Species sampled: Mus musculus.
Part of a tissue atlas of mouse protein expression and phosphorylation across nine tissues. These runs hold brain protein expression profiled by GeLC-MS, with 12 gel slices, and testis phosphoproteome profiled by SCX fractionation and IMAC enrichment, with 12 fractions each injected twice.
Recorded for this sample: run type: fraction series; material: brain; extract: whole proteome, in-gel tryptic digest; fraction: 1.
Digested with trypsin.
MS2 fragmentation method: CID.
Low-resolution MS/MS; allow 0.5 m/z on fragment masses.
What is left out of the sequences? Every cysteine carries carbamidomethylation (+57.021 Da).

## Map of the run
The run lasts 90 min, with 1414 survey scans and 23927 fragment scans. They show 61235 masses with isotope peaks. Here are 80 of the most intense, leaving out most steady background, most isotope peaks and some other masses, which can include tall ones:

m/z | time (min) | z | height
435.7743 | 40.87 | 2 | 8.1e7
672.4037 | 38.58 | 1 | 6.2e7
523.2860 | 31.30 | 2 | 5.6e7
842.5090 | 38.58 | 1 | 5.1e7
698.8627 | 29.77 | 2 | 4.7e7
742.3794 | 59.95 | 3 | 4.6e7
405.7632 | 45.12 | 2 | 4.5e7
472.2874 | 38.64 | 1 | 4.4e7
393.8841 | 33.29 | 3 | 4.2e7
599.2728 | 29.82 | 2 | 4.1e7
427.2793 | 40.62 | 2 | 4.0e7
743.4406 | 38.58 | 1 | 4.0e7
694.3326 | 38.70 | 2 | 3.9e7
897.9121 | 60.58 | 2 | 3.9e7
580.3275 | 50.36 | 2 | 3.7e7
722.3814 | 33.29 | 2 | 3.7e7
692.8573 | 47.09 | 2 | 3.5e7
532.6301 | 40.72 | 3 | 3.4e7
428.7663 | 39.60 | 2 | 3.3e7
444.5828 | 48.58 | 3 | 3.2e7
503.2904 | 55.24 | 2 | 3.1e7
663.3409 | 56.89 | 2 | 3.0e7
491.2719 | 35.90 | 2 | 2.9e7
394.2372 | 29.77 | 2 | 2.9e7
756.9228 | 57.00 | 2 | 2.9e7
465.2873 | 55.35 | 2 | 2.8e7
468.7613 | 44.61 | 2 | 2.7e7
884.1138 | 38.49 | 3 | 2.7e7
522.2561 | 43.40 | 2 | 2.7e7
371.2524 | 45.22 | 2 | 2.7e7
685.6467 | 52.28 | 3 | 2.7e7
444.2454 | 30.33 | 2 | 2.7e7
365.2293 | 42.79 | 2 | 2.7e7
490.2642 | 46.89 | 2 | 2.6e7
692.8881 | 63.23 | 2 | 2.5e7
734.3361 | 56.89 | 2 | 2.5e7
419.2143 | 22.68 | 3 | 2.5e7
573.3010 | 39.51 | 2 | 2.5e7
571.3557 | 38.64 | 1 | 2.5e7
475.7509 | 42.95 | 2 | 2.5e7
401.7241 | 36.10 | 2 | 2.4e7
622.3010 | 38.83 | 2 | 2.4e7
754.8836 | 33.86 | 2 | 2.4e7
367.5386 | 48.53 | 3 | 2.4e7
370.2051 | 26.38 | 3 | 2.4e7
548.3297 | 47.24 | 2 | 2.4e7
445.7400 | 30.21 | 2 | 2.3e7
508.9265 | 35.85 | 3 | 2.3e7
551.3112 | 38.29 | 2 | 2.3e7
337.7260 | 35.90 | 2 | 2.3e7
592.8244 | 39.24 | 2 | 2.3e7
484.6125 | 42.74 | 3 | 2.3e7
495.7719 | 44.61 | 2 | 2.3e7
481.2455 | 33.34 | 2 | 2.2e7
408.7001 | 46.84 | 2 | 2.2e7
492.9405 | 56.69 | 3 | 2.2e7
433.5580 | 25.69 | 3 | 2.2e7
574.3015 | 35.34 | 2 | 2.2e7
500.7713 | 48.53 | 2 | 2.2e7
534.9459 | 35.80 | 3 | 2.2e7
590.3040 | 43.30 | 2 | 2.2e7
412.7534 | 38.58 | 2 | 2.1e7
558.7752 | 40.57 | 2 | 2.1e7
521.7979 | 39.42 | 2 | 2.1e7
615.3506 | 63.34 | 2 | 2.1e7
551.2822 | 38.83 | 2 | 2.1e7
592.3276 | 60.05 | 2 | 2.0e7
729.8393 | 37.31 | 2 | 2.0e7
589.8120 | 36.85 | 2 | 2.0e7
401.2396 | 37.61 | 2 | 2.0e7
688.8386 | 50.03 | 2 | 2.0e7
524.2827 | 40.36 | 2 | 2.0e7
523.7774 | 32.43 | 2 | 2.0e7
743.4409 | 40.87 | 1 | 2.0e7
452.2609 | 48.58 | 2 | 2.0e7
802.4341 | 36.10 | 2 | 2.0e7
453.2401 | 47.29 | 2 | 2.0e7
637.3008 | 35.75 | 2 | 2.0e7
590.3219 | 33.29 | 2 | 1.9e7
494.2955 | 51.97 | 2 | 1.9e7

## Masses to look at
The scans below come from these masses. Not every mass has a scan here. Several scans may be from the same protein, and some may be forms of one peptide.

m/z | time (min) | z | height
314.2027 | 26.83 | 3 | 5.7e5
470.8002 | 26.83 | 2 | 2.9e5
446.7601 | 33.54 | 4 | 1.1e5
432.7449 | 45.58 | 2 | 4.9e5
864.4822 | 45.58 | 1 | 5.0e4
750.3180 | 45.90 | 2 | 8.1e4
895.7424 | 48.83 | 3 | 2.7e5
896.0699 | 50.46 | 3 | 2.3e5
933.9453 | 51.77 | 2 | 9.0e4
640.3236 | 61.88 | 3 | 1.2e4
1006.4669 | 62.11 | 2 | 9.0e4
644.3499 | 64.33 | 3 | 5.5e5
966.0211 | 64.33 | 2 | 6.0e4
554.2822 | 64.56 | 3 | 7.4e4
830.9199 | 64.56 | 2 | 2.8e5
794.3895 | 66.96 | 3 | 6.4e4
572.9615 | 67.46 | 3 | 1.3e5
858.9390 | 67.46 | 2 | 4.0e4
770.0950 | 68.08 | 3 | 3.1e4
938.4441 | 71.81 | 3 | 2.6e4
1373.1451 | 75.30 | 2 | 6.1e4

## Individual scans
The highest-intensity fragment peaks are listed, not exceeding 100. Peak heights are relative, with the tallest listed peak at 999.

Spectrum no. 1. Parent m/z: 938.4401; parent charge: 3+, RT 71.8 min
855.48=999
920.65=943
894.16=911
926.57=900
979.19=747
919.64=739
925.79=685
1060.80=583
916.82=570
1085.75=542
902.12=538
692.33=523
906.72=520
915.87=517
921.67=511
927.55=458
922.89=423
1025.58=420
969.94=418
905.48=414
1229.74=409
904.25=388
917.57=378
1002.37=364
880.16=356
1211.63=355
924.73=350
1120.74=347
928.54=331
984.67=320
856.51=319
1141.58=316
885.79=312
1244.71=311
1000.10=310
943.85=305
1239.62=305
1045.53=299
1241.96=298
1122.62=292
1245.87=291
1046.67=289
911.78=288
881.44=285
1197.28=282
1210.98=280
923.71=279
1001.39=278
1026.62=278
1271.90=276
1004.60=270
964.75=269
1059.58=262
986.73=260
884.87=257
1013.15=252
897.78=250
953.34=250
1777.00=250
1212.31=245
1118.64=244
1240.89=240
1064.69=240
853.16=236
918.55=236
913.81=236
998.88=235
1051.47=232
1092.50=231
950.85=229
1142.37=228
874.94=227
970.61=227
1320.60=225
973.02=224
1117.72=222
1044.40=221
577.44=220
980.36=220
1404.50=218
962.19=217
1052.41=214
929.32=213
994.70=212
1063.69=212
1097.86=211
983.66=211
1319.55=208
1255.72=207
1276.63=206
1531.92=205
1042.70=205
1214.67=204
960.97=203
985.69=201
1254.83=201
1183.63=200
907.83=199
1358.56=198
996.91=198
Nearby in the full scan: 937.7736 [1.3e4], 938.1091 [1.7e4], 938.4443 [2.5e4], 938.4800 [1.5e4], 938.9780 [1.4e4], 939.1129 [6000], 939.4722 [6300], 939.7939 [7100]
Putative IDs:
- ATNELIWLN[+0.9840]EKEESEVAYDWSER isolated at M+1 (confidence 0.50)
- ATN[+0.9840]ELIWLNEKEESEVAYDWSER isolated at M+1 (confidence 0.40)
Protein: Dystonin (Dst, Q91ZU6)
Identified fragments (top candidate): 577.44 y4 | 692.33 y5 | 855.48 y6 | 856.51 y6 isotope | 926.57 y7 | 927.55 y7 isotope | 970.61 b17-H2O^2 | 1025.58 y8 | 1026.62 y8 isotope | 1118.64 b19^2 | 1211.63 b20^2 | 1319.55 b22^2 | 1320.60 y21^2

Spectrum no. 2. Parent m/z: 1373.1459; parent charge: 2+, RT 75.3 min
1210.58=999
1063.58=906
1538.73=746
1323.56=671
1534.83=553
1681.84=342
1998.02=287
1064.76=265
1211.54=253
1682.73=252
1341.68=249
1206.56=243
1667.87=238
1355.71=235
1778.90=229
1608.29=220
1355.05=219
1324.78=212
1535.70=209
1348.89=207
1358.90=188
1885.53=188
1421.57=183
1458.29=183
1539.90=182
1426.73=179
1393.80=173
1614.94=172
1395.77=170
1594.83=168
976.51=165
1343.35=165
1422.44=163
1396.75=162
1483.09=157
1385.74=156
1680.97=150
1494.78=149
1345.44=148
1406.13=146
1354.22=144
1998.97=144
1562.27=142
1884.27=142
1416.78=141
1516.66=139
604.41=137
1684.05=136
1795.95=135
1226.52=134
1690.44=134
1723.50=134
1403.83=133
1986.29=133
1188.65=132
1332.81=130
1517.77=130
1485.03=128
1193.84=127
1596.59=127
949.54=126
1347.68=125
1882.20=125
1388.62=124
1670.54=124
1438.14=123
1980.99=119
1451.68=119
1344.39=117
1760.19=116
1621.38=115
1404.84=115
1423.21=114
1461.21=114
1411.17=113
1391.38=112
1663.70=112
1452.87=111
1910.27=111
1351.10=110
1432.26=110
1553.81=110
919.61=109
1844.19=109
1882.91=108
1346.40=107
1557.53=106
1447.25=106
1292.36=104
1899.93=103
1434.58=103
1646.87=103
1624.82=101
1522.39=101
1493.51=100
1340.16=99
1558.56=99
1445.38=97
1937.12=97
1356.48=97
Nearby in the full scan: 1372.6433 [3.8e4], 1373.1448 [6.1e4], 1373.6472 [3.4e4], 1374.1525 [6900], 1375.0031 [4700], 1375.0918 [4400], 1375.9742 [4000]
Putative IDs:
- LEDFLEDSQESQIFSGSDISQLEK isolated at M+1 (confidence 0.99)
Protein: Dystonin (Dst, Q91ZU6)
Identified fragments: 604.41 y5 | 919.61 y8 | 949.54 b8 | 976.51 y9 | 1063.58 y10 | 1064.76 y10 isotope | 1188.65 b10-H2O | 1206.56 b10 | 1210.58 y11 | 1211.54 y11 isotope | 1323.56 y12 | 1421.57 b12 | 1422.44 b12 isotope | 1451.68 y13 | 1452.87 y13 isotope | 1516.66 b13-H2O | 1517.77 b13-H2O isotope | 1534.83 b13 | 1535.70 b13 isotope | 1538.73 y14 | 1539.90 y14 isotope | 1663.70 b14-H2O | 1667.87 y15 | 1681.84 b14 | 1682.73 b14 isotope | 1778.90 y16-NH3 | 1795.95 y16 | 1882.91 y17 | 1980.99 y18-NH3 | 1998.02 y18 | 1998.97 y18 isotope

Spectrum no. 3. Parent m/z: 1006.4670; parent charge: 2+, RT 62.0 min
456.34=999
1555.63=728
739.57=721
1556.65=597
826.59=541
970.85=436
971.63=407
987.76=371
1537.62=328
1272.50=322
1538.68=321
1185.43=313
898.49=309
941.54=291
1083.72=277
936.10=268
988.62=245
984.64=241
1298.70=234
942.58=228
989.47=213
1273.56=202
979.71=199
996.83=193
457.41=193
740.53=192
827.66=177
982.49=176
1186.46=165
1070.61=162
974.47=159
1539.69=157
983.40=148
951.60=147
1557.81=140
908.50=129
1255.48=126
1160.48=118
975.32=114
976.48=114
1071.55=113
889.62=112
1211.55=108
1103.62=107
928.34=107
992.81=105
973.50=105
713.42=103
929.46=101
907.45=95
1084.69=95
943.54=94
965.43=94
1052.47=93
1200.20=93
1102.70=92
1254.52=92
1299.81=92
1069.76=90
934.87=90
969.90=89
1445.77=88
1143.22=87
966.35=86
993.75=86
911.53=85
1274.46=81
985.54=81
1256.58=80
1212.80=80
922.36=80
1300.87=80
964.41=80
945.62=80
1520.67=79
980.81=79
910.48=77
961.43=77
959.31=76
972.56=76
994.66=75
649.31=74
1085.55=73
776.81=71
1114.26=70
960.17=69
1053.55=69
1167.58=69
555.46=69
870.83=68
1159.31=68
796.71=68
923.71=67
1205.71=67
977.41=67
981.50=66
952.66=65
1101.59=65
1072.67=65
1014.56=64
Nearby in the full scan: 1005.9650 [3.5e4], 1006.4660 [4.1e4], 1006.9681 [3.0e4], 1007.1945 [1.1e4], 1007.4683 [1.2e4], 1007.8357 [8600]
Putative IDs:
- CEEFFSQAADSPSVPALR isolated at M+1 (confidence 0.99)
Protein: Dystonin (Dst, Q91ZU6)
Identified fragments: 456.34 y4 | 457.41 y4 isotope | 555.46 y5 | 713.42 b5 | 739.57 y7 | 740.53 y7 isotope | 826.59 y8 | 827.66 y8 isotope | 910.48 b7-H2O | 928.34 b7 | 941.54 y9 | 981.50 b8-H2O | 982.49 b8-NH3 | 1052.47 b9-H2O | 1070.61 b9 | 1071.55 b9 isotope | 1083.72 y11 | 1084.69 y11 isotope | 1167.58 b10-H2O | 1185.43 b10 | 1186.46 b10 isotope | 1211.55 y12 | 1254.52 b11-H2O | 1255.48 b11-NH3 | 1256.58 b11-NH3 isotope | 1272.50 b11 | 1273.56 b11 isotope | 1298.70 y13 | 1299.81 y13 isotope | 1445.77 y14 | 1537.62 b14-H2O | 1538.68 b14-H2O isotope | 1555.63 b14 | 1556.65 b14 isotope

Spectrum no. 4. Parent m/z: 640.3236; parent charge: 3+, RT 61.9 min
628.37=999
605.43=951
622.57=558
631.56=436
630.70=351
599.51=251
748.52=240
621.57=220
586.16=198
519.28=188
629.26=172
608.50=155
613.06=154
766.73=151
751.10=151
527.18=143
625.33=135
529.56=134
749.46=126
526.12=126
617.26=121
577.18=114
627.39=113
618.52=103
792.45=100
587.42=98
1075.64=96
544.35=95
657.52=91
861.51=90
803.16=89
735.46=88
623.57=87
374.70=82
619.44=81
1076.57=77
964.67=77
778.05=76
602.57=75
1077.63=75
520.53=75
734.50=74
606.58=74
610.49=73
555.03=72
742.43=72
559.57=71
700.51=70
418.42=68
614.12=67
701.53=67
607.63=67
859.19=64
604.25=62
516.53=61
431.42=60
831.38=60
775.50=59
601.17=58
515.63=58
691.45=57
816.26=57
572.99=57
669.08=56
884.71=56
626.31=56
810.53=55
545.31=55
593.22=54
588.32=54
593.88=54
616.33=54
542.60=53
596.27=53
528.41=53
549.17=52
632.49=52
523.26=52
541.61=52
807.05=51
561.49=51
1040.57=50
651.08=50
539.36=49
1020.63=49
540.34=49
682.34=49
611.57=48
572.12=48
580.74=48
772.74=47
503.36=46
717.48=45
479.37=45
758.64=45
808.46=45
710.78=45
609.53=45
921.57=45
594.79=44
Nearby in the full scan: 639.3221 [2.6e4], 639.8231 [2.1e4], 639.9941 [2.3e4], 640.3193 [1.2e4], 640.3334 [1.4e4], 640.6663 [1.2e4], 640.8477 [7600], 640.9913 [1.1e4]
Putative IDs:
- EKLQ[+0.9840]GLCDLLTQTENR (confidence 0.75)
- EKLQGLCDLLTQTENR isolated at M+1 (confidence 0.05)
Protein: Dystonin (Dst, Q91ZU6)
Identified fragments (top candidate): 374.70 y6^2 | 519.28 y4 | 586.16 b10^2 | 625.33 y10^2 | 748.52 y6 | 749.46 y6 isotope | 861.51 y7

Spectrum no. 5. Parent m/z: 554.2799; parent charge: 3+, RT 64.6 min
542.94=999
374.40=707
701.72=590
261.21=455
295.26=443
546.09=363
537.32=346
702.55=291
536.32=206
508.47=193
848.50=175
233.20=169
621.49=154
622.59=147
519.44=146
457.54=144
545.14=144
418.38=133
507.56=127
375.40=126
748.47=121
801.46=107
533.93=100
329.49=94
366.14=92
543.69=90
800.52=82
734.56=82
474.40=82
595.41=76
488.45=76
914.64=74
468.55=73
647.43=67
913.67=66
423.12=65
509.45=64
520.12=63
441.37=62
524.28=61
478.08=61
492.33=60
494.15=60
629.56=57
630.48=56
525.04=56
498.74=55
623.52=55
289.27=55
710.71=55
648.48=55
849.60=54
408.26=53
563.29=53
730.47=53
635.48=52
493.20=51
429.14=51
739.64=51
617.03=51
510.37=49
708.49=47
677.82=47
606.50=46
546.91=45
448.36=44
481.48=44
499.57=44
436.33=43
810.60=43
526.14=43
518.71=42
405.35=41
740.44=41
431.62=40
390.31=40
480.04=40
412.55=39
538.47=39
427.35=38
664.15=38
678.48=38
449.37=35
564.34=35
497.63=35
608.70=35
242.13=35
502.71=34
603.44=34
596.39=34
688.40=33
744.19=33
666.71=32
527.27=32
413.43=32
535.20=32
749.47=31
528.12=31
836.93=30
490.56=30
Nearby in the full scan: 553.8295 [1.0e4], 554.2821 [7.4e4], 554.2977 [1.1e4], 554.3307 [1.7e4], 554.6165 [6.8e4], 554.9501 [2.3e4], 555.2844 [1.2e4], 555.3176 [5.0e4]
Putative IDs:
- LQGLCDLLTQTENR (confidence 0.95)
Protein: Dystonin (Dst, Q91ZU6)
Identified fragments: 289.27 y2 | 418.38 y3 | 457.54 b8^2 | 519.44 y4 | 647.43 y5 | 701.72 y12-H2O^2 | 748.47 y6 | 749.47 y6 isotope | 800.52 b7 | 913.67 b8

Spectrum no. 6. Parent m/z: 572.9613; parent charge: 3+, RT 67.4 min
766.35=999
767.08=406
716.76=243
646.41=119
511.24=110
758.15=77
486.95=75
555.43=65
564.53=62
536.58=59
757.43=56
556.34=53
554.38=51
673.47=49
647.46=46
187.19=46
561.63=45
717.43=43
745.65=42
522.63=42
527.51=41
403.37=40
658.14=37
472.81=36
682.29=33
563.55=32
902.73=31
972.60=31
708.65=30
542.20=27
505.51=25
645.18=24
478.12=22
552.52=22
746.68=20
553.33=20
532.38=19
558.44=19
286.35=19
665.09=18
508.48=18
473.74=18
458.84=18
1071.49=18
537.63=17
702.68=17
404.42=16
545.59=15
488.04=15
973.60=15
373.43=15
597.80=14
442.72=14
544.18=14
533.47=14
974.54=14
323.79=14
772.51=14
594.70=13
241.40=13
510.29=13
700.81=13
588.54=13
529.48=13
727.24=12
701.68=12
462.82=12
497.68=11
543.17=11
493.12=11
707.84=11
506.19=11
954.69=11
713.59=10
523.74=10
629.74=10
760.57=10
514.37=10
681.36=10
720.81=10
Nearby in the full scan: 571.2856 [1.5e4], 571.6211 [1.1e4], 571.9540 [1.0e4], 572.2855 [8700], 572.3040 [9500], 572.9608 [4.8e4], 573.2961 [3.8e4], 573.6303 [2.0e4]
Putative IDs:
- SVVSWHYLVNEIDR (confidence 0.99)
Protein: Dystonin (Dst, Q91ZU6)
Identified fragments: 187.19 b2 | 403.37 y3 | 486.95 b8^2 | 511.24 y8^2 or y12^3 | 527.51 b9-H2O^2 | 536.58 b9^2 | 646.41 y5 | 647.46 y5 isotope | 658.14 b11^2 | 716.76 y11^2 | 745.65 y6 | 746.68 y6 isotope | 766.35 y12^2 | 972.60 b8 | 973.60 b8 isotope

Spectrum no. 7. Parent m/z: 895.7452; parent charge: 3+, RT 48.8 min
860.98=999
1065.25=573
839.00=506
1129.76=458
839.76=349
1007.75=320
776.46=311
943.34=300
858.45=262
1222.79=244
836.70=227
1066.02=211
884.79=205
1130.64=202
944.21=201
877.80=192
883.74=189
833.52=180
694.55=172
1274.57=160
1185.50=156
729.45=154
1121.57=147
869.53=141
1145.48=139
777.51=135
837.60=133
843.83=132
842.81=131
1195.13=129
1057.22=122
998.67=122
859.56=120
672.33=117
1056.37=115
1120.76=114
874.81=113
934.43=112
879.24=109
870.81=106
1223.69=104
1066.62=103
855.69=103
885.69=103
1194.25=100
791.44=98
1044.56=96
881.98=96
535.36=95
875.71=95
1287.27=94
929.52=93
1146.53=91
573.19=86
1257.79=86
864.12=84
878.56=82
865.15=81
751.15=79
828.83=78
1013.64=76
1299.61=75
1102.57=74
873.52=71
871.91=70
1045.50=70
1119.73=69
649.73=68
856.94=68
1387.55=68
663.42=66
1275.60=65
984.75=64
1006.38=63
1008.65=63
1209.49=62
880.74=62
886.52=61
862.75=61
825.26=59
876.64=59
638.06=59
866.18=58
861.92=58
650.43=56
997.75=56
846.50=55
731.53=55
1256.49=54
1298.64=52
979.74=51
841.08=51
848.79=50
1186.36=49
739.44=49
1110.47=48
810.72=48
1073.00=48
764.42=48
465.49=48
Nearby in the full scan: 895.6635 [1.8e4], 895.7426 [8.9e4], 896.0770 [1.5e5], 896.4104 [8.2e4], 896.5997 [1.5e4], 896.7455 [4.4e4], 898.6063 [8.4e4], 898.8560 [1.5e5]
Putative IDs:
- LGAGEEDEVNGNLLETDAEGHSEATK (confidence 0.99)
Protein: Dystonin (Dst, Q91ZU6)
Identified fragments: 535.36 y5 | 672.33 y6 or b7 | 694.55 y13^2 | 729.45 y7 | 836.70 y16^2 | 839.00 y24^3 | 858.45 y8 | 859.56 y8 isotope | 879.24 b17^2 | 929.52 y9 | 943.34 y18^2 | 998.67 b20-H2O^2 or y19-H2O^2 | 1007.75 y19^2 or b20^2 | 1044.56 y10 | 1045.50 y10 isotope | 1065.25 y20^2 | 1119.73 b22^2 | 1129.76 y21^2 | 1145.48 y11 | 1146.53 y11 isotope | 1185.50 b12 | 1186.36 b12 isotope | 1194.25 y22^2 | 1222.79 y23^2 | 1274.57 y12 | 1275.60 y12 isotope | 1298.64 b13

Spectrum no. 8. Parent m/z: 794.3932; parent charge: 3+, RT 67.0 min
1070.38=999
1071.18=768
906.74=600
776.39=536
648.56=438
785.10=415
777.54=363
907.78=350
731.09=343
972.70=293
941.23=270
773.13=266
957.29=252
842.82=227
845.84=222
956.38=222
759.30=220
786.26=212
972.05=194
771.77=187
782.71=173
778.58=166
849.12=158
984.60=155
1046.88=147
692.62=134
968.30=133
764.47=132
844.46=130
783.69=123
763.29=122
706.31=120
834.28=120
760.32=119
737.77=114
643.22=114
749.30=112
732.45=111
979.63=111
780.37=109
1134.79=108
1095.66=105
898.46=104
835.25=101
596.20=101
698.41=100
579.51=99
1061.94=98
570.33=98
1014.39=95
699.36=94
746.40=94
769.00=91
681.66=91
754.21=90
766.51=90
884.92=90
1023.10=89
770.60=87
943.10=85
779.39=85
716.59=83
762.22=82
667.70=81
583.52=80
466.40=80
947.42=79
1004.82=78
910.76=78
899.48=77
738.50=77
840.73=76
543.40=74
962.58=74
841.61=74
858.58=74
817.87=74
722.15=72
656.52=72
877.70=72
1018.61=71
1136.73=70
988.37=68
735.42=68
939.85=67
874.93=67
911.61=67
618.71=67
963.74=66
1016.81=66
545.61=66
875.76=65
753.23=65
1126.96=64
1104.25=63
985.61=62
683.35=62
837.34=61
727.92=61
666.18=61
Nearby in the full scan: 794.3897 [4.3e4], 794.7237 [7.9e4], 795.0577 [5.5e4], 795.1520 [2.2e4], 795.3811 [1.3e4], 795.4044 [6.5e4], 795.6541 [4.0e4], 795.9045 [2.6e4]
Putative IDs:
- LEDLVQESMEEKEELLQYR (confidence 0.95)
Protein: a variant or close relative of Dystonin (Dst, Q91ZU6)
Identified fragments: 570.33 b5 | 698.41 b6 | 716.59 b12^2 | 906.74 y14^2 | 1070.38 y17^2 | 1104.25 b18^2 | 1134.79 y18^2

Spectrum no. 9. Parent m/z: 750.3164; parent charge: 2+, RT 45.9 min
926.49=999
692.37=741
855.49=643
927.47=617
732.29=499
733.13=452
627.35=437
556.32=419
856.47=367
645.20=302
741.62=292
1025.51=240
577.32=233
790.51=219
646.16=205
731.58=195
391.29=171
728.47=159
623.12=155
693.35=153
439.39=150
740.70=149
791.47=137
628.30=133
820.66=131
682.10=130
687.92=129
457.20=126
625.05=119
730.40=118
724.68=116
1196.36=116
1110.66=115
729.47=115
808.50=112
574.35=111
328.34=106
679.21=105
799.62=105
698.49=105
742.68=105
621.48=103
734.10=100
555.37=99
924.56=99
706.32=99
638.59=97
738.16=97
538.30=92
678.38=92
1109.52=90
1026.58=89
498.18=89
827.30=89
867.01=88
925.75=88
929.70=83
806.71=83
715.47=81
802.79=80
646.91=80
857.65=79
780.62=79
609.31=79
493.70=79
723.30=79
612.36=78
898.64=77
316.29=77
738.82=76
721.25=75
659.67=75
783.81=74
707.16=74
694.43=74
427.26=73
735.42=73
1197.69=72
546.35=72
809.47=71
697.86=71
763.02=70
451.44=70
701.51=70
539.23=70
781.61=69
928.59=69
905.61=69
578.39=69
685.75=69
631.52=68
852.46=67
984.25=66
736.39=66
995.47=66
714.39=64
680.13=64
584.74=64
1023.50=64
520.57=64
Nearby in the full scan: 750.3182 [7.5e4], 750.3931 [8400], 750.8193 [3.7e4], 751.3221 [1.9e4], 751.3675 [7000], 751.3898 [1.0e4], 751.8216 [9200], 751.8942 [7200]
Putative IDs:
- EESEVAYDWSER (confidence 0.99)
Protein: Dystonin (Dst, Q91ZU6)
Identified fragments: 391.29 y3 | 457.20 b4-H2O | 546.35 a5 | 556.32 b5-H2O | 574.35 b5 | 577.32 y4 | 578.39 y4 isotope | 621.48 y10^2 | 627.35 b6-H2O | 628.30 b6-H2O isotope | 645.20 b6 | 692.37 y5 | 693.35 y5 isotope | 741.62 prec-H2O^2 | 808.50 b7 | 809.47 b7 isotope | 855.49 y6 | 856.47 y6 isotope | 926.49 y7 | 927.47 y7 isotope | 1025.51 y8 | 1026.58 y8 isotope | 1109.52 b9

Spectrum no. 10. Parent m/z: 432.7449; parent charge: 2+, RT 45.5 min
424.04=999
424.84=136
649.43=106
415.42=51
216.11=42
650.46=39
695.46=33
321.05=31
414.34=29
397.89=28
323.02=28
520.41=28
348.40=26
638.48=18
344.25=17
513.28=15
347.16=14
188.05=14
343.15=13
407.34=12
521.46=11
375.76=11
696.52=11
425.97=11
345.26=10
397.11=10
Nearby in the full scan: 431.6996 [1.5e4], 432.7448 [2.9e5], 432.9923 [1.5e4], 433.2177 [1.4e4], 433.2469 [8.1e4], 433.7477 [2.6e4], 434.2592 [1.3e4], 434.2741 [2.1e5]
Putative IDs:
- NTELFLK (confidence 0.95)
Protein: Dystonin (Dst, Q91ZU6)
Identified fragments: 216.11 b2 | 407.34 y3 | 424.04 prec-H2O^2 | 520.41 y4 | 521.46 y4 isotope | 649.43 y5 | 650.46 y5 isotope

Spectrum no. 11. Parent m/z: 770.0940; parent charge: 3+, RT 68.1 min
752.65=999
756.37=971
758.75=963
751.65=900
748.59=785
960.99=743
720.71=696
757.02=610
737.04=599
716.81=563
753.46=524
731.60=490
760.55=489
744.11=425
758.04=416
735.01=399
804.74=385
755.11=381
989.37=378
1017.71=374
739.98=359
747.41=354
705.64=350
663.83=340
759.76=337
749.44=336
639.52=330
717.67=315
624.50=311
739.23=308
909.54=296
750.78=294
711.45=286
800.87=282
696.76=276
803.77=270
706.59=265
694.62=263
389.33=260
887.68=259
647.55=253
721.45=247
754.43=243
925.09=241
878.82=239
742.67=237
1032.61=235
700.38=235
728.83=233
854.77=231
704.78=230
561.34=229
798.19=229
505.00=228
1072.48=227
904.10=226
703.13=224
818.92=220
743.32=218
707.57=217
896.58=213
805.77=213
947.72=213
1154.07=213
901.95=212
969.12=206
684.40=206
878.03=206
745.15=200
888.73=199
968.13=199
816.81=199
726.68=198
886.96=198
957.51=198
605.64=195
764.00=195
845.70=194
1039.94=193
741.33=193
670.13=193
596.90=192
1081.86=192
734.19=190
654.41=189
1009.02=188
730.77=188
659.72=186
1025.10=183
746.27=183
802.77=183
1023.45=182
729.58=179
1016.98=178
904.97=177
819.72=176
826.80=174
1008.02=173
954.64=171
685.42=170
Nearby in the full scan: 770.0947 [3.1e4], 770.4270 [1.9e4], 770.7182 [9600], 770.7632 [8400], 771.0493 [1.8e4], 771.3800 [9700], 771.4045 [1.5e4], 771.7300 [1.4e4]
Putative IDs:
- IM[+15.9949]AQHQAVLLATQSAQVLLEK (confidence 0.99)
Protein: Dystonin (Dst, Q91ZU6)
Identified fragments: 389.33 y3 | 505.00 b9^2 | 561.34 b10^2 | 596.90 b11^2 | 647.55 b12^2 | 711.45 b13^2 or y6-H2O | 755.11 b14^2 | 757.02 y14^2 | 854.77 b16^2 | 887.68 y8 | 904.10 b17^2 | 925.09 y17^2 | 960.99 b18^2 | 989.37 y18^2 | 1016.98 b19^2 | 1081.86 b20^2

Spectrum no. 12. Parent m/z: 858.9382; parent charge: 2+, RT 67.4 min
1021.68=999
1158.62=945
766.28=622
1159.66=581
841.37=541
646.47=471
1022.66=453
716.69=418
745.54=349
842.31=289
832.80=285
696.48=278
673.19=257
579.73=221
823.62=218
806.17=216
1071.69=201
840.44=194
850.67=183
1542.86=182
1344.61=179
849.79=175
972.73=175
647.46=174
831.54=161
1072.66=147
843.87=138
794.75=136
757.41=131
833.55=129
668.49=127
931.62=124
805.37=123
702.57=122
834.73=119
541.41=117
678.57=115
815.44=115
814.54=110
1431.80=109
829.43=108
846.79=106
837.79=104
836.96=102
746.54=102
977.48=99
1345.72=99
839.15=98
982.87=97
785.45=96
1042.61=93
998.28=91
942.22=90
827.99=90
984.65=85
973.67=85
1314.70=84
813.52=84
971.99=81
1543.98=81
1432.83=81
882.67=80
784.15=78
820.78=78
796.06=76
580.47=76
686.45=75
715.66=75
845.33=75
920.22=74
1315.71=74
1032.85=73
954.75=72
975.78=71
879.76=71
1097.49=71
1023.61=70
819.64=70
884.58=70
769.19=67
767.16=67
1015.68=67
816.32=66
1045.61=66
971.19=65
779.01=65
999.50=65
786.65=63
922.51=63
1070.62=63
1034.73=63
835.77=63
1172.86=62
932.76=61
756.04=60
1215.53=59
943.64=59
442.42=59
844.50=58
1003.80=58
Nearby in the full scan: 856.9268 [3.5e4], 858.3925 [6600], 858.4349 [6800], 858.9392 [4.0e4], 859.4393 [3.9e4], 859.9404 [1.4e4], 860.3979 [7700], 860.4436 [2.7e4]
Same neutral mass as scan 6, at another charge and at about the same time. Recurring here: that scan's b8, y5, y6, y11^2 and y12^2.
Putative IDs:
- SVVSWHYLVNEIDR (confidence 0.99)
Protein: Dystonin (Dst, Q91ZU6)
Identified fragments: 541.41 b5-H2O | 646.47 y5 | 647.46 y5 isotope | 668.49 a6 | 673.19 y10^2 | 696.48 b6 | 716.69 y11^2 | 745.54 y6 | 746.54 y6 isotope | 766.28 y12^2 | 831.54 a7 | 954.75 b8-H2O | 972.73 b8 | 973.67 b8 isotope | 1021.68 y8 | 1022.66 y8 isotope | 1071.69 b9 | 1072.66 b9 isotope | 1158.62 y9 | 1159.66 y9 isotope | 1314.70 b11 | 1315.71 b11 isotope | 1431.80 y11 | 1432.83 y11 isotope | 1542.86 b13 | 1543.98 b13 isotope

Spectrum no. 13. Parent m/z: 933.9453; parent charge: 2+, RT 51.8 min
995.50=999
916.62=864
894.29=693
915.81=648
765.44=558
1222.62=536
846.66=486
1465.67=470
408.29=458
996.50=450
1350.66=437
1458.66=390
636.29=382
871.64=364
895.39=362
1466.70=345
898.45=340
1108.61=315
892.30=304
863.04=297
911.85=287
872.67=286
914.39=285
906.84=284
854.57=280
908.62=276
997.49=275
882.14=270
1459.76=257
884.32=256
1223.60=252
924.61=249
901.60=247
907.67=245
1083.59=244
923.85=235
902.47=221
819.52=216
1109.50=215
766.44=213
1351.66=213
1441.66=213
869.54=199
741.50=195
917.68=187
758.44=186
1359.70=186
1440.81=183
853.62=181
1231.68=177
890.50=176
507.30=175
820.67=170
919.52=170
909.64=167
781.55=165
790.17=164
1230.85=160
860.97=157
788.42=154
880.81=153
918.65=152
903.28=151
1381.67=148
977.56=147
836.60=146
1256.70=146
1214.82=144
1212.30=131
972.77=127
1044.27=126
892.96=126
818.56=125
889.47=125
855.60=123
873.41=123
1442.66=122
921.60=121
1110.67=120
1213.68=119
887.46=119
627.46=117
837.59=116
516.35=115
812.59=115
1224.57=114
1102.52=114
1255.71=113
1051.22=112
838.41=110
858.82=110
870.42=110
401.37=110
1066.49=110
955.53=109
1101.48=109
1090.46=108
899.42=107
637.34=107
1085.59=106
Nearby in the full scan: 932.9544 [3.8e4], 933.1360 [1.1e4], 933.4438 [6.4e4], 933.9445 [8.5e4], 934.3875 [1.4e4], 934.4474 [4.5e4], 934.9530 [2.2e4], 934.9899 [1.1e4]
Putative IDs:
- SSLLDQNLTEEEVNM[+15.9949]K isolated at M+1 (confidence 0.99)
Protein: Dystonin (Dst, Q91ZU6)
Identified fragments: 401.37 b4 | 408.29 y3 | 507.30 y4 | 516.35 b5 | 636.29 y5 | 637.34 y5 isotope | 758.44 b7 | 765.44 y6 | 766.44 y6 isotope | 846.66 y14^2 | 871.64 b8 | 894.29 y7 | 895.39 y7 isotope | 924.61 prec-H2O^2 | 955.53 b9-NH3 | 995.50 y8 | 996.50 y8 isotope | 1083.59 b10-H2O | 1108.61 y9 | 1109.50 y9 isotope | 1222.62 y10 | 1223.60 y10 isotope | 1350.66 y11 | 1351.66 y11 isotope | 1359.70 b12 | 1440.81 b13-H2O | 1458.66 b13 | 1459.76 b13 isotope | 1465.67 y12 | 1466.70 y12 isotope

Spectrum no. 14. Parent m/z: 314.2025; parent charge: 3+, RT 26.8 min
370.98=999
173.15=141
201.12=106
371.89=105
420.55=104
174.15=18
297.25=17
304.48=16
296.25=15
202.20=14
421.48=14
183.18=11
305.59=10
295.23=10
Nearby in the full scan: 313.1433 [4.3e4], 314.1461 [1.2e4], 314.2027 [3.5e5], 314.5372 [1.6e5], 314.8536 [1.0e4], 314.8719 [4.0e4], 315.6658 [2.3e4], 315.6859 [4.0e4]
Putative IDs:
- TVVQLKPR (confidence 0.90)
Protein: Dystonin (Dst, Q91ZU6)
Identified fragments: 173.15 a2 | 201.12 b2 | 370.98 y6^2 | 420.55 y7^2

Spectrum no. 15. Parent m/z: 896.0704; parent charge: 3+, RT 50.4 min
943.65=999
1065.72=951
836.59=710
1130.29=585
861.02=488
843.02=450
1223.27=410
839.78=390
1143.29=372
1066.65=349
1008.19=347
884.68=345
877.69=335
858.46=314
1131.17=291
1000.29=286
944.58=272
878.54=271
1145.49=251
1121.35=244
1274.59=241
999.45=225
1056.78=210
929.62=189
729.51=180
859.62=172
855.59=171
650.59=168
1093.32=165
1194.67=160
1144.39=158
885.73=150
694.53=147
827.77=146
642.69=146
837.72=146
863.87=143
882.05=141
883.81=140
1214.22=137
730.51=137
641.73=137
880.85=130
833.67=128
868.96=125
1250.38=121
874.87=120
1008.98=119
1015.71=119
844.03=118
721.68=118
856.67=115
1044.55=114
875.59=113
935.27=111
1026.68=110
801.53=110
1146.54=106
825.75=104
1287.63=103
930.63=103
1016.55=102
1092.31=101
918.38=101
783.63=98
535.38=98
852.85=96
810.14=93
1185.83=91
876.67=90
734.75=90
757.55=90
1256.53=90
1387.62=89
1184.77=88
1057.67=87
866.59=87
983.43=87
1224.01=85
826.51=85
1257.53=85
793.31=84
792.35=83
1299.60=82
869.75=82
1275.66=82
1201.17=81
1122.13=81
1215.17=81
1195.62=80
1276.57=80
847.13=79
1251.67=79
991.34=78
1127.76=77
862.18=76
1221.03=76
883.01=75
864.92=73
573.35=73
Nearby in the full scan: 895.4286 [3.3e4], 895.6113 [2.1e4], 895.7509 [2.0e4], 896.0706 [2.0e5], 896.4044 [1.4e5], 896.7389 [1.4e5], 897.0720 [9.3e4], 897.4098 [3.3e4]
Relative to scan 7, the neutral mass is about 0.98 Da heavier. Recurring here: that scan's y11, y12, y13^2, y16^2, y18^2, y20^2, y22^2 and y23^2.
Putative IDs:
- LGAGEEDEVN[+0.9840]GNLLETDAEGHSEATK (confidence 0.90)
Protein: Dystonin (Dst, Q91ZU6)
Identified fragments: 535.38 y5 | 573.35 y11^2 | 650.59 b13^2 | 694.53 y13^2 | 729.51 y7 | 801.53 b8 | 836.59 y16^2 | 839.78 y24^3 | 858.46 y8 | 859.62 y8 isotope | 929.62 y9 | 930.63 y9 isotope | 943.65 y18^2 | 1008.19 y19^2 or b20^2 | 1044.55 y10 | 1065.72 y20^2 | 1130.29 y21^2 | 1145.49 y11 | 1146.54 y11 isotope | 1184.77 b23^2 | 1194.67 y22^2 | 1223.27 y23^2 | 1274.59 y12 | 1275.66 y12 isotope | 1299.60 b13 | 1387.62 y13

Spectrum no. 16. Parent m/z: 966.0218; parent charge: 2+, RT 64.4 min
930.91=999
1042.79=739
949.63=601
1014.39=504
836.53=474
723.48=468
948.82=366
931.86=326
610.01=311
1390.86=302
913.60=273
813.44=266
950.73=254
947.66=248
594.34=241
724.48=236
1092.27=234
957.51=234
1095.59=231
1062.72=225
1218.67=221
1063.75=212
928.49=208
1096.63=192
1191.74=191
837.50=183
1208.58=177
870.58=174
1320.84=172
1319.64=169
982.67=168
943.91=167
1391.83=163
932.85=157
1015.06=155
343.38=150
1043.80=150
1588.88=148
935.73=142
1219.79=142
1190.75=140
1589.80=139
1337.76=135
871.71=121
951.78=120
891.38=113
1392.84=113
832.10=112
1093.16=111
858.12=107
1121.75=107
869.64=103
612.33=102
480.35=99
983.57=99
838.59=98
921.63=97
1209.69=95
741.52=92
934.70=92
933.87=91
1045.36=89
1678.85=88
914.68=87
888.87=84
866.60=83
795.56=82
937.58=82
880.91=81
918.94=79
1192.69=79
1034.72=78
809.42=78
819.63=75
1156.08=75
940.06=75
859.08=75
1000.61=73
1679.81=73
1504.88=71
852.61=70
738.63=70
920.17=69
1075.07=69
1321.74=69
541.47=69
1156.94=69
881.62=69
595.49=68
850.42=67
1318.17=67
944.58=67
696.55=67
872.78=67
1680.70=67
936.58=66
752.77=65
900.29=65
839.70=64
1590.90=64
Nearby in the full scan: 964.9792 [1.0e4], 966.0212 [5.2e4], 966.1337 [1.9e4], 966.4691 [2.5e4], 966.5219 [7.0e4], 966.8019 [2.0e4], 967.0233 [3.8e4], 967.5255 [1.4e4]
Putative IDs:
- AVQEIAEQLLLENHPAR (confidence 0.99)
Protein: Dystonin (Dst, Q91ZU6)
Identified fragments: 343.38 y3 | 480.35 y4 | 541.47 b5 | 594.34 y5 or b6-H2O | 612.33 b6 | 723.48 y6 | 741.52 b7 | 752.77 y13^2 | 819.63 y7-NH3 | 836.53 y7 | 837.50 y7 isotope | 852.61 b8-NH3 | 869.64 b8 | 930.91 y16^2 | 949.63 y8 | 950.73 y8 isotope | 982.67 b9 | 983.57 b9 isotope | 1062.72 y9 | 1095.59 b10 | 1096.63 b10 isotope | 1190.75 y10 | 1191.74 b11-NH3 | 1192.69 b11-NH3 isotope | 1320.84 b12-NH3 | 1321.74 b12-NH3 isotope | 1337.76 b12 | 1390.86 y12 | 1391.83 y12 isotope | 1588.88 b14 | 1589.80 b14 isotope

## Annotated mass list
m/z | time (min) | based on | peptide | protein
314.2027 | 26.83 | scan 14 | TVVQLKPR | Dst
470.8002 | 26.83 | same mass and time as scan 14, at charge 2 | TVVQLKPR | Dst
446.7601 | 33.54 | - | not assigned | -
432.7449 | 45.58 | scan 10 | NTELFLK | Dst
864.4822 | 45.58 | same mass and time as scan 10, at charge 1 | NTELFLK | Dst
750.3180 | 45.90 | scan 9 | EESEVAYDWSER | Dst
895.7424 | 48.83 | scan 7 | LGAGEEDEVNGNLLETDAEGHSEATK | Dst
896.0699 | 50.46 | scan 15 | LGAGEEDEVN[+0.9840]GNLLETDAEGHSEATK | Dst
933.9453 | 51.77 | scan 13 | SSLLDQNLTEEEVNM[+15.9949]K isolated at M+1 | Dst
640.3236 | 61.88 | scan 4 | EKLQ[+0.9840]GLCDLLTQTENR (uncertain) | Dst
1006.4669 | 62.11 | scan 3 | CEEFFSQAADSPSVPALR isolated at M+1 | Dst
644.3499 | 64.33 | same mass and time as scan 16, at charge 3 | AVQEIAEQLLLENHPAR | Dst
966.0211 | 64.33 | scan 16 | AVQEIAEQLLLENHPAR | Dst
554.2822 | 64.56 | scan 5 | LQGLCDLLTQTENR | Dst
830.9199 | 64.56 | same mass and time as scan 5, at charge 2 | LQGLCDLLTQTENR | Dst
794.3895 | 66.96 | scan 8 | LEDLVQESMEEKEELLQYR | a variant or close relative of Dst
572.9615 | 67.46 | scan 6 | SVVSWHYLVNEIDR | Dst
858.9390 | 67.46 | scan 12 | SVVSWHYLVNEIDR | Dst
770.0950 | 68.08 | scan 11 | IM[+15.9949]AQHQAVLLATQSAQVLLEK | Dst
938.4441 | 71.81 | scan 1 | ATNELIWLN[+0.9840]EKEESEVAYDWSER isolated at M+1 (uncertain) | Dst
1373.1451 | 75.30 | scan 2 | LEDFLEDSQESQIFSGSDISQLEK isolated at M+1 | Dst

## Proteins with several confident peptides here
- Scans 1, 2, 3, 4, 5, 6, 7, 8, 9, 10, 11, 12, 13, 14, 15 and 16: 14 peptides of Dystonin (Dst, Q91ZU6) or of its close relatives.